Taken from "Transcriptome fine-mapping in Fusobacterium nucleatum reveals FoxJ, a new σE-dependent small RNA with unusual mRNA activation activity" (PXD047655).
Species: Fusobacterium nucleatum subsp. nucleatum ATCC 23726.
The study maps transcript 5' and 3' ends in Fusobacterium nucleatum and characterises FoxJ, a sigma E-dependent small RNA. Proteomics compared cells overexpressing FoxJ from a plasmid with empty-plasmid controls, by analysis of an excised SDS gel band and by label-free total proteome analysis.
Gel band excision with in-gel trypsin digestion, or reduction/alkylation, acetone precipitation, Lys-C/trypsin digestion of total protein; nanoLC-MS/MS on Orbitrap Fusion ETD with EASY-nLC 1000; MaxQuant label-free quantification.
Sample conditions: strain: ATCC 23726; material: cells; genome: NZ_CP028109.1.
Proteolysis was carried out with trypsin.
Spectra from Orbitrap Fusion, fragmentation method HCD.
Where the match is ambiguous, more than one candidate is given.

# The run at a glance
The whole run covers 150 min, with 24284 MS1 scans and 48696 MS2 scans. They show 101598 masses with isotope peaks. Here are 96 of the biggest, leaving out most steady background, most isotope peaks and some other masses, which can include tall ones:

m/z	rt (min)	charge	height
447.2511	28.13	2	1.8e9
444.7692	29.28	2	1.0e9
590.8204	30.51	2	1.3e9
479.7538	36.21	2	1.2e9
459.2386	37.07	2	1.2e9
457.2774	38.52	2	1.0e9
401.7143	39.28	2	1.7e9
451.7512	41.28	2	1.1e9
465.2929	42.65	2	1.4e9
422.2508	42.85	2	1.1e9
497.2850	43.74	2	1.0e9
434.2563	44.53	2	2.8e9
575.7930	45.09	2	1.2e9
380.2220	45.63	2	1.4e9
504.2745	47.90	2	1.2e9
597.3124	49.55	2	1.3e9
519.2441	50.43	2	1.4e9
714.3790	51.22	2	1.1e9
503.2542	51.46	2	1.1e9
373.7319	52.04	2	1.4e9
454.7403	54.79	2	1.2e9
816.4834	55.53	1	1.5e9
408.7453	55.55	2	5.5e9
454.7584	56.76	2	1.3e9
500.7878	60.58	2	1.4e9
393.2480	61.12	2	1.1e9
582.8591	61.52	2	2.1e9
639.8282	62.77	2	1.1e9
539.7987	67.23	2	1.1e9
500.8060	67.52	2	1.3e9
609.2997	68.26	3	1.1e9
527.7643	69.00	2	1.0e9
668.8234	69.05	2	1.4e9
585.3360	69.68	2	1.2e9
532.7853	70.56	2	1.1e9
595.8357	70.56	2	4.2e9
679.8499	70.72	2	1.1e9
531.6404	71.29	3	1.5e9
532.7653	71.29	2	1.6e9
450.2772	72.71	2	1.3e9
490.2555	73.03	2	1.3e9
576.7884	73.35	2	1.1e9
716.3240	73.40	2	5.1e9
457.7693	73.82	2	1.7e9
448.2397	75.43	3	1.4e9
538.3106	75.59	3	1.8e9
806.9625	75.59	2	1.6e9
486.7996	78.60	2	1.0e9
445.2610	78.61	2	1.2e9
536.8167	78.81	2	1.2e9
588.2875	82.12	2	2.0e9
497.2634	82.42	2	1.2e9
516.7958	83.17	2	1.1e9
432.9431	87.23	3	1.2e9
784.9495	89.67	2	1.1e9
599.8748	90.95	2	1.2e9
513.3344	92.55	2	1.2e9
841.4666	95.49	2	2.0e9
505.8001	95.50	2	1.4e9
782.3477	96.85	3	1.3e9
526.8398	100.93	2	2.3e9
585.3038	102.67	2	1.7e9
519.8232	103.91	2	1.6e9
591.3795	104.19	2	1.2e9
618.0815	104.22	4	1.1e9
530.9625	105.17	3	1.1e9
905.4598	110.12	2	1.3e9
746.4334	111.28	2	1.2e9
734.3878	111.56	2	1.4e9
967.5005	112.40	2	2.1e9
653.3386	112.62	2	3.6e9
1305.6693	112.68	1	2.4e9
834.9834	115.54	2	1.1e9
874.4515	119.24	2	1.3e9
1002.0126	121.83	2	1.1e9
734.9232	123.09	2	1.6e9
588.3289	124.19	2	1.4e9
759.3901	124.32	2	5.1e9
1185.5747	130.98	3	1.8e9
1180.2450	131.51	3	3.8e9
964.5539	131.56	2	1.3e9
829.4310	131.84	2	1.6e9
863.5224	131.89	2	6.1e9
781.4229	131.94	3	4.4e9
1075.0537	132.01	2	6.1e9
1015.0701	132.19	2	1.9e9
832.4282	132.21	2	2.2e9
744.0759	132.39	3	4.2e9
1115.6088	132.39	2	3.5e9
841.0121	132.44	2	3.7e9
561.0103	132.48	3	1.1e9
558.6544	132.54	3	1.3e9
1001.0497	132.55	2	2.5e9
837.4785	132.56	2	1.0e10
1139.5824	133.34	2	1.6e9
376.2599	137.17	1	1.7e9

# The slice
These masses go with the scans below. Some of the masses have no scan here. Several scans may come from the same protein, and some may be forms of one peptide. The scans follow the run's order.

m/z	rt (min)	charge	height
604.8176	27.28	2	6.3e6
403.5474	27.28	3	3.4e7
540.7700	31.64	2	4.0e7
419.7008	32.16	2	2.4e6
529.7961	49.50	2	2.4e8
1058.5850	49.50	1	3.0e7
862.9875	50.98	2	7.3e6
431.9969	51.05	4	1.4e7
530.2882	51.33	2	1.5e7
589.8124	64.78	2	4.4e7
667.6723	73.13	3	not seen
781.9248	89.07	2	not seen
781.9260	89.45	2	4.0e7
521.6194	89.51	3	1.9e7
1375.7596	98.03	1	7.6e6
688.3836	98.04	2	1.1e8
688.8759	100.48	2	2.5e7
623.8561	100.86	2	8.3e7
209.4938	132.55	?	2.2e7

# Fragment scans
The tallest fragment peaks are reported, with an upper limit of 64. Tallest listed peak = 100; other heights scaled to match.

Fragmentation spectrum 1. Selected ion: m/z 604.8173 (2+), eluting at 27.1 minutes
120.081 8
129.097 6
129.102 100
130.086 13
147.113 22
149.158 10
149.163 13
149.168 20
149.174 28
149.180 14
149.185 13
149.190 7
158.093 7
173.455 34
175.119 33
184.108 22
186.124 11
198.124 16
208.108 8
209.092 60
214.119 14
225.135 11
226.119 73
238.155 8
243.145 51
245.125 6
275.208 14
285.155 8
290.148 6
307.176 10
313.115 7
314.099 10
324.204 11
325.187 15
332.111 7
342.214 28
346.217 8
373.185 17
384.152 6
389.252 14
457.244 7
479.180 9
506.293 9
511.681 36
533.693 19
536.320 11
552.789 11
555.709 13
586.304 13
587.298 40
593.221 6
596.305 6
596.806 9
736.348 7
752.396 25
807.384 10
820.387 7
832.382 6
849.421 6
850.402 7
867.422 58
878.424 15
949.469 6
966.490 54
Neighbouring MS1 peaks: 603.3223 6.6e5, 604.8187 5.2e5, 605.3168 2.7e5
Peak identities: imm(F) = 120.081 | y(1)-H2O = 129.102 | y(1)-NH3 = 130.086 | y(1) = 147.113 | b(2)-H2O = 225.135 | b(2)-NH3 = 226.119 | b(2) = 243.145 | y(2) = 275.208 | int DSE-H2O = 314.099 | b(3)-H2O = 324.204 | b(3)-NH3 = 325.187 | int DSE = 332.111 | b(3) = 342.214 | y(3) = 389.252 | b(4) = 457.244 | int DSEF = 479.180 | y(4) = 536.320 | prec-NH3++ = 596.305 | y(6) = 752.396 | b(7) = 820.387 | y(7)-NH3 = 850.402 | y(7) = 867.422 | y(8)-NH3 = 949.469 | y(8) = 966.490
Best match: NKVDSEFNKK - 99%

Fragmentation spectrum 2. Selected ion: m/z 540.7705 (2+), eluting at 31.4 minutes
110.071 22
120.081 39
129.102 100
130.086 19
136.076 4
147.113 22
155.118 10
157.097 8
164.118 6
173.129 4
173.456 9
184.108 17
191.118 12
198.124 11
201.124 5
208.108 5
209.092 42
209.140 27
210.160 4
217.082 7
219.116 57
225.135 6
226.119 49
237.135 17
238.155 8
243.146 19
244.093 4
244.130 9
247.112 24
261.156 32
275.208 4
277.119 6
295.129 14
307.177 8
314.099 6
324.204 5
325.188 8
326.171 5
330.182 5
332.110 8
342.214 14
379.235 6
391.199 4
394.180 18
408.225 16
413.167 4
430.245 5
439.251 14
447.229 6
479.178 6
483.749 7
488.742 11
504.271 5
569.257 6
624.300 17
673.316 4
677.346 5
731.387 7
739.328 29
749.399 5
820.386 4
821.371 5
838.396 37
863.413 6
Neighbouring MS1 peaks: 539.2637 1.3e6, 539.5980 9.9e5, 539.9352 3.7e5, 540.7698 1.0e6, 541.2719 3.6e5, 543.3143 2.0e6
Compared with scan 1, the neutral mass is about 128.09 Da lighter. Recurring here: that scan's b(2), b(3), b(7) and y(1). Shifted by that mass: scan 1's y(3) to 261.156 (y(2) here), y(4) to 408.225 (y(3) here), y(6) to 624.300 (y(5) here), y(7) to 739.328 (y(6) here), y(8) to 838.396 (y(7) here).
Peak identities: imm(F) = 120.081 | y(1)-H2O = 129.102 | y(1)-NH3 = 130.086 | y(1) = 147.113 | b(2)-H2O = 225.135 | b(2)-NH3 = 226.119 | b(2) = 243.146 | y(2)-NH3 = 244.130 | y(2) = 261.156 | int DSE-H2O = 314.099 | b(3)-H2O = 324.204 | b(3)-NH3 = 325.188 | int DSE = 332.110 | b(3) = 342.214 | y(3)-NH3 = 391.199 | y(3) = 408.225 | int DSEF = 479.178 | y(8)++ = 483.749 | y(5) = 624.300 | b(6) = 673.316 | y(6) = 739.328 | b(7) = 820.386 | y(7)-NH3 = 821.371 | y(7) = 838.396
Best match: NKVDSEFNK - 99%

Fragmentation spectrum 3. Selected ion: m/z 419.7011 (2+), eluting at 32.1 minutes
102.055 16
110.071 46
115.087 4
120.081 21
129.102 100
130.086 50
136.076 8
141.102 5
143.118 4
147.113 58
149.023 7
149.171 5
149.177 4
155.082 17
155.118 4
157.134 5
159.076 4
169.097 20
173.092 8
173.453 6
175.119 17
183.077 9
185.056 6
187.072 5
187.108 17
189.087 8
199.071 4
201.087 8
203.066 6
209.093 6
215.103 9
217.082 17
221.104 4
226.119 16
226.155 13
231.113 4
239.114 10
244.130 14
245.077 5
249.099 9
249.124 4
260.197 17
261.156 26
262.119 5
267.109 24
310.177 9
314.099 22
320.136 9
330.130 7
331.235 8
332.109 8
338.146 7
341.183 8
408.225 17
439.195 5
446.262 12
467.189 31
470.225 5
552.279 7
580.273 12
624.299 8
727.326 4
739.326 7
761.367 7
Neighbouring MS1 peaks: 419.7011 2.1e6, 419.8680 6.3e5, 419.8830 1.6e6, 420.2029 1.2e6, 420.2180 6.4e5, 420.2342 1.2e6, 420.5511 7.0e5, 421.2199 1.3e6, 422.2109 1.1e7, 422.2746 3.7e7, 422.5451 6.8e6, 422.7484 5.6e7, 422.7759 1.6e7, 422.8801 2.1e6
Relative to scan 2, the neutral mass is about 242.14 Da lighter. Recurring here: scan 2's y(1), y(2), y(3), y(5) and y(6).
Peak identities: imm(E) = 102.055 | imm(F) = 120.081 | y(1)-H2O = 129.102 | y(1)-NH3 = 130.086 | y(1) = 147.113 | a(2) = 187.108 | b(2) = 215.103 | y(2)-NH3 = 244.130 | y(2) = 261.156 | int DSE-H2O = 314.099 | int DSE = 332.109 | y(3) = 408.225 | y(5) = 624.299 | y(6) = 739.326
Best match: VDSEFNK - 98%

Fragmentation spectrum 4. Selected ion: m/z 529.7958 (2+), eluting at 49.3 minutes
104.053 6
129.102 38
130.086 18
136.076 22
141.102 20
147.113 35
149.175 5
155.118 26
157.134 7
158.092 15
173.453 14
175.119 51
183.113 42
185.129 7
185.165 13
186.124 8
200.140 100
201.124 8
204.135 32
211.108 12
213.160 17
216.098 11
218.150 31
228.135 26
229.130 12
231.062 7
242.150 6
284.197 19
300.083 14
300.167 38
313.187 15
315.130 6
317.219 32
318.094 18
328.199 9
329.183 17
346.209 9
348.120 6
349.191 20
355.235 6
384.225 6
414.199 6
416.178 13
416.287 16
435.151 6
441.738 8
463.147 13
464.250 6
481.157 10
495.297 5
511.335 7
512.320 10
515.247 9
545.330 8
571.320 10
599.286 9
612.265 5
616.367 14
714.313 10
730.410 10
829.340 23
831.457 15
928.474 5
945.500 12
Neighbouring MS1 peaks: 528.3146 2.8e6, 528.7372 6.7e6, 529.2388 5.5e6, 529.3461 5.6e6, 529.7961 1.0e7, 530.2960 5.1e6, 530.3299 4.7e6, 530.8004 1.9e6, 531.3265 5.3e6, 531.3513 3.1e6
Peak identities: y(1)-H2O = 129.102 | y(1)-NH3 = 130.086 | y(1) = 147.113 | y(2)-H2O = 186.124 | a(2) = 200.140 | y(2) = 204.135 | b(2)-NH3 = 211.108 | b(2) = 228.135 | int NAE = 315.130 | y(3) = 317.219 | b(3) = 329.183 | int NAEV = 414.199 | int TNAE = 416.178 | y(4) = 416.287 | y(9)-H2O++ = 464.250 | y(5) = 545.330 | y(6) = 616.367 | y(7) = 730.410 | y(8) = 831.457 | y(9)-NH3 = 928.474 | y(9) = 945.500
Best match: INTNAEVLGK - 99%

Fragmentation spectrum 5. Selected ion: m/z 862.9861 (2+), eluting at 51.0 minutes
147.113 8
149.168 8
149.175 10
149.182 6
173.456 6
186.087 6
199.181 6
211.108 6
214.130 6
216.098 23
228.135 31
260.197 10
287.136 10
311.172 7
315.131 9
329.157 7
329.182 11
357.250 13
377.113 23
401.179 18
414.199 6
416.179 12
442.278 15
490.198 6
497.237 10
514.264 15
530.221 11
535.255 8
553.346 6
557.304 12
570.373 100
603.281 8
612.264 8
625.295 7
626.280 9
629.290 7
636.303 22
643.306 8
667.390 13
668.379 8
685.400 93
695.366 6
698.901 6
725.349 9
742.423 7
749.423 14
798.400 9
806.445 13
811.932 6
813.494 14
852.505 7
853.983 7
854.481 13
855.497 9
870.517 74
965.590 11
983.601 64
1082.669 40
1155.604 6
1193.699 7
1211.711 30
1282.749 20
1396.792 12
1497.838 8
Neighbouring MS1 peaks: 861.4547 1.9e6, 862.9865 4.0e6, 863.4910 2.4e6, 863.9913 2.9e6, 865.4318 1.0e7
Compared with scan 4, this peptide measures about 666.38 Da heavier. Recurring here: scan 4's b(2), b(3) and y(1). Moved by the same mass: that scan's y(2) to 870.517 (y(8) here), y(3) to 983.601 (y(9) here), y(4) to 1082.669 (y(10) here), y(5) to 1211.711 (y(11) here), y(6) to 1282.749 (y(12) here).
Peak identities: y(1) = 147.113 | int NA = 186.087 | b(2)-NH3 = 211.108 | int GR = 214.130 | int NT = 216.098 | b(2) = 228.135 | y(2) = 260.197 | int TNA = 287.136 | b(3)-H2O = 311.172 | int NAE = 315.131 | int N(+0.98)GR = 329.157 | b(3) = 329.182 | y(3) = 357.250 | int NTNA = 401.179 | int NAEV = 414.199 | int TNAE = 416.179 | b(5)-NH3 = 497.237 | b(5) = 514.264 | y(5)-NH3 = 553.346 | y(5) = 570.373 | b(6)-H2O = 625.295 | b(6)-NH3 = 626.280 | b(6) = 643.306 | y(6)-NH3 = 668.379 | y(6) = 685.400 | y(13)++ = 698.901 | b(7)-NH3 = 725.349 | y(14)++ = 749.423 | y(15)++ = 806.445 | y(7) = 813.494 | prec-H2O++ = 853.983 | prec-NH3++ = 854.481 | y(8) = 870.517 | y(9) = 983.601 | y(10) = 1082.669 | b(11) = 1155.604 | y(11)-H2O = 1193.699 | y(11) = 1211.711 | y(12) = 1282.749 | y(13) = 1396.792 | y(14) = 1497.838
Best match: INTNAEVLGKN(+0.98)GRPIK - 99%

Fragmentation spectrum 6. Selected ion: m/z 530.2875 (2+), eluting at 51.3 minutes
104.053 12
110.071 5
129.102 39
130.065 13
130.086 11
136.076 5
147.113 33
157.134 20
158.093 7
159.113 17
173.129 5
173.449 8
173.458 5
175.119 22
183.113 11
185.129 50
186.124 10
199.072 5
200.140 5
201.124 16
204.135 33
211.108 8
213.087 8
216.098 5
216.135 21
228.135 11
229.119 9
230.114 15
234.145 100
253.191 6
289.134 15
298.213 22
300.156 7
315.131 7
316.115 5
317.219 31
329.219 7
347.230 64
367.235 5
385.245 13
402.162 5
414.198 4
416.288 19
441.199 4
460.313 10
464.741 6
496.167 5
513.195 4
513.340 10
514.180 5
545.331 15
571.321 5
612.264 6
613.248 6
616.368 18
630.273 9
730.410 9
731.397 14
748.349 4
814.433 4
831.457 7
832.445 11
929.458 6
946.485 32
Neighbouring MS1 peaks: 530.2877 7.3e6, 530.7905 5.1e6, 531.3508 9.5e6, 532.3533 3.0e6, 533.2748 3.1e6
Relative to scan 4, this peptide measures about 0.98 Da heavier. The peaks in common include that scan's b(2), y(1), y(2), y(3), y(4), y(5) and y(6). Moved by the same mass: that scan's y(7) to 731.397, y(8) to 832.445, y(9) to 946.485.
Peak identities: y(1)-H2O = 129.102 | y(1)-NH3 = 130.086 | y(1) = 147.113 | y(2)-H2O = 186.124 | a(2) = 200.140 | y(2) = 204.135 | b(2)-NH3 = 211.108 | b(2) = 228.135 | int AEV = 300.156 | int N(+0.98)AE = 316.115 | y(3) = 317.219 | int NTN(+0.98)A = 402.162 | y(4) = 416.288 | y(9)-H2O++ = 464.741 | y(5) = 545.331 | y(6) = 616.368 | y(7) = 731.397 | y(8)-H2O = 814.433 | y(8) = 832.445 | y(9)-NH3 = 929.458 | y(9) = 946.485
Best match: INTN(+0.98)AEVLGK - 90%; IN(+0.98)TNAEVLGK - 5%
The doubt is over which residue is modified.

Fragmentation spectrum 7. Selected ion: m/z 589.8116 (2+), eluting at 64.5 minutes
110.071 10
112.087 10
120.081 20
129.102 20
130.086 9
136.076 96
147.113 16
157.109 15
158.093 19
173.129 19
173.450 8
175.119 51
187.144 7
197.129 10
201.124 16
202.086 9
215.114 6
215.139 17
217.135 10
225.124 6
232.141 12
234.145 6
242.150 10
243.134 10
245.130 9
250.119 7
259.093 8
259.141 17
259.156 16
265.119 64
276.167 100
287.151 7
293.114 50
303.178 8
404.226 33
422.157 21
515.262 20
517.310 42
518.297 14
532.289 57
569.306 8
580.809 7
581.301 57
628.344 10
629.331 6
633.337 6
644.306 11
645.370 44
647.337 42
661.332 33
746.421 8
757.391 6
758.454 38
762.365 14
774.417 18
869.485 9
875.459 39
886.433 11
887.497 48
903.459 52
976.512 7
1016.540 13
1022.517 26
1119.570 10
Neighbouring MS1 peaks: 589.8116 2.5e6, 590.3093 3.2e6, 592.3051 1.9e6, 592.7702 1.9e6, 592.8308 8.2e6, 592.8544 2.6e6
Peak identities: imm(R-NH3) = 112.087 | imm(F) = 120.081 | y(1)-H2O = 157.109 | y(1)-NH3 = 158.093 | y(1) = 175.119 | int EL-CO = 215.139 | int EL-H2O = 225.124 | int EL = 243.134 | y(2)-NH3 = 259.141 | y(2) = 276.167 | b(2)-NH3 = 287.151 | b(4)-NH3 = 515.262 | y(4) = 518.297 | b(4) = 532.289 | prec-H2O++ = 580.809 | prec-NH3++ = 581.301 | y(5)-H2O = 629.331 | a(5) = 633.337 | b(5)-NH3 = 644.306 | y(5) = 647.337 | b(5) = 661.332 | a(6) = 746.421 | b(6)-NH3 = 757.391 | y(6) = 762.365 | b(6) = 774.417 | a(7) = 875.459 | b(7)-NH3 = 886.433 | b(7) = 903.459 | y(8) = 1022.517
Best match: RFIDELETR - 99%
Further peaks fit a co-eluting peptide: YEELQITAGR/2 at m/z 590.31, with y(2) = 232.141 | b(2) = 293.114 | y(3) = 303.178 | y(4) = 404.226 | b(3) = 422.157 | y(5) = 517.310 | y(6) = 645.370 | y(7) = 758.454 | y(8) = 887.497 | y(9) = 1016.540

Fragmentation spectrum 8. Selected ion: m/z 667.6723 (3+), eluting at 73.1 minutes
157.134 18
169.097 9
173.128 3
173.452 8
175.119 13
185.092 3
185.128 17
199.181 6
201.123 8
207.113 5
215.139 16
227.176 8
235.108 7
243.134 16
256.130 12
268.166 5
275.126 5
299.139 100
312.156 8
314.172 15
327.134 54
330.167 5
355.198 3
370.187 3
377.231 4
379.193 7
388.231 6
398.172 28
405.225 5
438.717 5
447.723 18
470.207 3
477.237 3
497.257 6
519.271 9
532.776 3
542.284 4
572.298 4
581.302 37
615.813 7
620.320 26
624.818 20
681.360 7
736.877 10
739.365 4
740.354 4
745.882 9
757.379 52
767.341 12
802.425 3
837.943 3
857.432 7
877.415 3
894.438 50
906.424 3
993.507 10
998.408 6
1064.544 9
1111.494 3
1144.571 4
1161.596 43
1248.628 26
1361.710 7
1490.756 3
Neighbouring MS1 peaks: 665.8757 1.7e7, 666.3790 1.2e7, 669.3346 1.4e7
Peak identities: int AI-CO = 157.134 | int PA = 169.097 | int IS-CO = 173.128 | y(1) = 175.119 | int SP = 185.092 | int AI = 185.128 | int IS = 201.123 | int YA-CO = 207.113 | int IE-CO = 215.139 | int YA = 235.108 | int IE = 243.134 | int SPA = 256.130 | int PAV = 268.166 | int HH = 275.126 | a(2) = 299.139 | int EIS-H2O = 312.156 | int AIE = 314.172 | b(2) = 327.134 | int EIS = 330.167 | int SPAV = 355.198 | y(7)-H2O++ = 370.187 | y(7)++ = 379.193 | y(4) = 388.231 | b(3) = 398.172 | int PAVH = 405.225 | y(8)-H2O++ = 438.717 | y(8)++ = 447.723 | int YAIE = 477.237 | y(9)++ = 497.257 | y(5) = 519.271 | y(10)++ = 532.776 | int PAVHH = 542.284 | y(11)-H2O++ = 572.298 | y(11)++ = 581.302 | y(12)-H2O++ = 615.813 | y(6) = 620.320 | y(12)++ = 624.818 | y(13)++ = 681.360 | y(14)-H2O++ = 736.877 | y(7)-H2O = 739.365 | y(7)-NH3 = 740.354 | y(14)++ = 745.882 | y(7) = 757.379 | y(15)++ = 802.425 | y(16)++ = 837.943 | y(8)-NH3 = 877.415 | y(8) = 894.438 | y(9) = 993.507 | y(10) = 1064.544 | y(11)-NH3 = 1144.571 | y(11) = 1161.596 | y(12) = 1248.628 | y(13) = 1361.710 | y(14) = 1490.756
Best match: YYAIEISPAVHHTMGGVR - 99%

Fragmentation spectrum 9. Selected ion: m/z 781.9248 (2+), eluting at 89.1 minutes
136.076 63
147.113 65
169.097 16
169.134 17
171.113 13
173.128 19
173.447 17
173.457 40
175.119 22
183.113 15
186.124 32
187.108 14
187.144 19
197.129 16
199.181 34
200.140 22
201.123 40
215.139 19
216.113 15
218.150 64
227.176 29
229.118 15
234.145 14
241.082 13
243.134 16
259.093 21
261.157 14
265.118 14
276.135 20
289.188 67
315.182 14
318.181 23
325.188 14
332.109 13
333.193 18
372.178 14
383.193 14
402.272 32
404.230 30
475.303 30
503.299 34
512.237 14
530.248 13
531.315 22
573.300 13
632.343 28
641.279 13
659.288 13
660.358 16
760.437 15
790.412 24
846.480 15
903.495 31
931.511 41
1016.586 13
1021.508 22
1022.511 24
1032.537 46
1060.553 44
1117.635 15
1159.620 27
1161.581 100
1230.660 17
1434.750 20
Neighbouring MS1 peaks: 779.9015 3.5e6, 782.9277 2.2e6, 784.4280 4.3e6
Peak identities: y(1) = 147.113 | b(2)-NH3 = 169.097 | int AV = 171.113 | b(2) = 186.124 | int TL-CO = 187.144 | int TL-H2O = 197.129 | y(2)-H2O = 200.140 | y(2)-NH3 = 201.123 | int TL = 215.139 | y(2) = 218.150 | int VE = 229.118 | int EE-H2O = 241.082 | int LE = 243.134 | int EE = 259.093 | int GFA = 276.135 | y(3) = 289.188 | b(3)-H2O = 315.182 | int FAV = 318.181 | b(3) = 333.193 | int LEE = 372.178 | y(4) = 402.272 | b(4) = 404.230 | a(5) = 475.303 | b(5) = 503.299 | y(5) = 531.315 | b(6) = 632.343 | y(6) = 660.358 | b(8) = 790.412 | b(9) = 903.495 | y(9) = 931.511 | b(10) = 1032.537 | y(10) = 1060.553 | y(11) = 1159.620 | b(11) = 1161.581 | y(12) = 1230.660 | y(14) = 1434.750
Best match: KGFAVEGTLEEIAAK - 99%

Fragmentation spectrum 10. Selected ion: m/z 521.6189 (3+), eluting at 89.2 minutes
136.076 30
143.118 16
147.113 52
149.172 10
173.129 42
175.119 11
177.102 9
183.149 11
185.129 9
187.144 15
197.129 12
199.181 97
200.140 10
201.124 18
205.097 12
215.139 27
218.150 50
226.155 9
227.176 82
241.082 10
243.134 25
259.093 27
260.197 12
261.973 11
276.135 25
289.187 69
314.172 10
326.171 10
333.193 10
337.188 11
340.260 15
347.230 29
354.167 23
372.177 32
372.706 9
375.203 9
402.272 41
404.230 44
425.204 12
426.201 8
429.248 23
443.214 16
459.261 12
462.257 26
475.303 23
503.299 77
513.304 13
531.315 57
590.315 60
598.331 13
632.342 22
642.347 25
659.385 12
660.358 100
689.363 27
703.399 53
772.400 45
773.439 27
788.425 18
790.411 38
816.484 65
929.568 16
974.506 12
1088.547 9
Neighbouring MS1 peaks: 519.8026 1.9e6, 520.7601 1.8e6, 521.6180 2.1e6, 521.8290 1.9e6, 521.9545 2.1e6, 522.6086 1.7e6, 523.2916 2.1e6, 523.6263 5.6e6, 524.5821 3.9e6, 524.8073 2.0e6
The same neutral mass as scan 9, at another charge and at about the same time. The peaks in common include scan 9's b(6), b(8), y(1), y(2), y(3), y(4), y(5) and y(6).
Peak identities: y(1) = 147.113 | int GF-CO = 177.102 | int IA = 185.129 | int TL-CO = 187.144 | int TL-H2O = 197.129 | y(2)-H2O = 200.140 | y(2)-NH3 = 201.124 | int GF = 205.097 | int TL = 215.139 | y(2) = 218.150 | int EE-H2O = 241.082 | int LE = 243.134 | int EE = 259.093 | int GFA = 276.135 | y(3) = 289.187 | int EIA = 314.172 | b(3) = 333.193 | int LEE-H2O = 354.167 | int LEE = 372.177 | int GFAV = 375.203 | y(4) = 402.272 | b(4) = 404.230 | int EEIA = 443.214 | a(5) = 475.303 | b(5) = 503.299 | y(5)-H2O = 513.304 | y(5) = 531.315 | b(6) = 632.342 | y(6)-H2O = 642.347 | y(6) = 660.358 | b(7) = 689.363 | b(8)-H2O = 772.400 | y(7) = 773.439 | b(8) = 790.411
Best match: KGFAVEGTLEEIAAK - 99%

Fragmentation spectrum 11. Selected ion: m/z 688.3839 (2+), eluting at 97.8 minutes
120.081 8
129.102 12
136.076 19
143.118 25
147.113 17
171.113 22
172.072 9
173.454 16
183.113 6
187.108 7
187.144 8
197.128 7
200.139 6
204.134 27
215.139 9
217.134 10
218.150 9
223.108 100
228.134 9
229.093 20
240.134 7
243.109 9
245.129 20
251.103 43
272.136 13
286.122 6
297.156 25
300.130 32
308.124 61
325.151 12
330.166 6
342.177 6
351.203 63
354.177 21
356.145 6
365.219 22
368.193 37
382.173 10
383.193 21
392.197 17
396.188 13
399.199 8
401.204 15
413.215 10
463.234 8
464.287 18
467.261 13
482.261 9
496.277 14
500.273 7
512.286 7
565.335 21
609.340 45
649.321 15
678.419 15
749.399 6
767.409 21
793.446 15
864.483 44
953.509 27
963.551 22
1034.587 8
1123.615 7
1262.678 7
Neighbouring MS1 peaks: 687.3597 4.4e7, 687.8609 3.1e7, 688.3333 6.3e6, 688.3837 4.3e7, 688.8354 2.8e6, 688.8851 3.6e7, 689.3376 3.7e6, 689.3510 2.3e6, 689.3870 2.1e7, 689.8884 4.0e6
Peak identities: imm(F) = 120.081 | y(1)-H2O = 129.102 | a(2) = 143.118 | y(1) = 147.113 | b(2) = 171.113 | y(2)-NH3 = 187.108 | a(3) = 200.139 | y(2) = 204.134 | b(3) = 228.134 | int GGN = 229.093 | int GNA = 243.109 | int GGNA = 300.130 | b(4)-NH3 = 325.151 | int DIT = 330.166 | b(4) = 342.177 | y(3) = 351.203 | b(5)-NH3 = 396.188 | int ADIT = 401.204 | b(5) = 413.215 | y(4) = 464.287 | b(6) = 512.286 | y(5) = 565.335 | y(6) = 678.419 | y(7) = 793.446 | y(8) = 864.483 | y(9) = 963.551 | y(10) = 1034.587 | y(13) = 1262.678
Best match: IGGNAVADITIFGK - 99%
Further peaks fit a co-eluting peptide: SYGISVGTPFFAK/2 at m/z 687.36, with y(2) = 218.150 | b(2) = 251.103 | b(3) = 308.124 | y(3) = 365.219 | y(5) = 609.340 | y(7) = 767.409 | y(9) = 953.509 | y(11) = 1123.615

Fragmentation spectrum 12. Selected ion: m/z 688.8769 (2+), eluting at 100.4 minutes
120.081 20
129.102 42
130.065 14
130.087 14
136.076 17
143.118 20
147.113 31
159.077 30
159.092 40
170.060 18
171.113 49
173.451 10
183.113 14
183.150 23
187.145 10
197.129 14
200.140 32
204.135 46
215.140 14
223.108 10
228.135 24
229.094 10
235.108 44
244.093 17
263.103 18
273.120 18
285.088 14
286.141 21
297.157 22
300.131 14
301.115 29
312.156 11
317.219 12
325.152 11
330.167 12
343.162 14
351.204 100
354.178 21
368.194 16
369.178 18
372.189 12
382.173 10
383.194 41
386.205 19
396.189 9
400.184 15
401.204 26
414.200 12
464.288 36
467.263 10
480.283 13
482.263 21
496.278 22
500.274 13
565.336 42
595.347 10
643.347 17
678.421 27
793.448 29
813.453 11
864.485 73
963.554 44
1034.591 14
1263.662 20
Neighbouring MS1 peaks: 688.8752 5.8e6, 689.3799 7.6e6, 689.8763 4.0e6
Against scan 11, the neutral mass is about 0.99 Da heavier. The peaks in common include that scan's y(3), y(4), y(5), y(6), y(7), y(8), y(9) and y(10). Shifted by that mass: that scan's b(4) to 343.162, b(5) to 414.200, y(13) to 1263.662.
Peak identities: imm(F) = 120.081 | y(1)-H2O = 129.102 | y(1)-NH3 = 130.087 | a(2) = 143.118 | y(1) = 147.113 | b(2) = 171.113 | int IT-CO = 187.145 | int IT-H2O = 197.129 | a(3) = 200.140 | y(2) = 204.135 | int IT = 215.140 | b(3) = 228.135 | int GN(+0.98)A = 244.093 | int N(+0.98)AV = 286.141 | int GGN(+0.98)A = 301.115 | int DIT-H2O = 312.156 | b(4)-H2O = 325.152 | int DIT = 330.167 | b(4) = 343.162 | y(3) = 351.204 | a(5) = 386.205 | b(5)-H2O = 396.189 | int ADIT = 401.204 | b(5) = 414.200 | y(4) = 464.288 | y(5) = 565.336 | y(6) = 678.421 | y(7) = 793.448 | y(8) = 864.485 | y(9) = 963.554 | y(10) = 1034.591 | y(13) = 1263.662
Best match: IGGN(+0.98)AVADITIFGK - 99%

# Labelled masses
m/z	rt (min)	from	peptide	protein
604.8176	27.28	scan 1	NKVDSEFNKK	Urocanate reductase (D5RE27)
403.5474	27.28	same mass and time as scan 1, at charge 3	NKVDSEFNKK	Urocanate reductase (D5RE27)
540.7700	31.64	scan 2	NKVDSEFNK	Urocanate reductase (D5RE27)
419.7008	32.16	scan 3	VDSEFNK	Urocanate reductase (D5RE27)
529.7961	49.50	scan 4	INTNAEVLGK	Urocanate reductase (D5RE27)
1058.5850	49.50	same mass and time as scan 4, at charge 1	INTNAEVLGK	Urocanate reductase (D5RE27)
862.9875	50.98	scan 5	INTNAEVLGKN(+0.98)GRPIK	Urocanate reductase (D5RE27)
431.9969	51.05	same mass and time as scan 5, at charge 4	INTNAEVLGKN(+0.98)GRPIK	Urocanate reductase (D5RE27)
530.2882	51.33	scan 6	INTN(+0.98)AEVLGK (site uncertain)	Urocanate reductase (D5RE27)
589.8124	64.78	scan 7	RFIDELETR	Urocanate reductase (D5RE27)
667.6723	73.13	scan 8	YYAIEISPAVHHTMGGVR	Urocanate reductase (D5RE27)
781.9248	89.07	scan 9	KGFAVEGTLEEIAAK	Urocanate reductase (D5RE27)
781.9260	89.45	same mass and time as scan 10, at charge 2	KGFAVEGTLEEIAAK	Urocanate reductase (D5RE27)
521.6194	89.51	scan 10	KGFAVEGTLEEIAAK	Urocanate reductase (D5RE27)
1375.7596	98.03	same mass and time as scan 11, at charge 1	IGGNAVADITIFGK	Urocanate reductase (D5RE27)
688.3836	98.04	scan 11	IGGNAVADITIFGK	Urocanate reductase (D5RE27)
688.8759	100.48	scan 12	IGGN(+0.98)AVADITIFGK	Urocanate reductase (D5RE27)
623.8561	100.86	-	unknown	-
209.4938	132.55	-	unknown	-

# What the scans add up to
- Scans 1, 2, 3, 4, 5, 6, 7, 8, 9, 10, 11 and 12: 9 peptides of Urocanate reductase (HMPREF0397_1462, D5RE27). These scans cover residues 400-408, 444-458, 479-488, 499-532 and 550-563 of its 577 residues.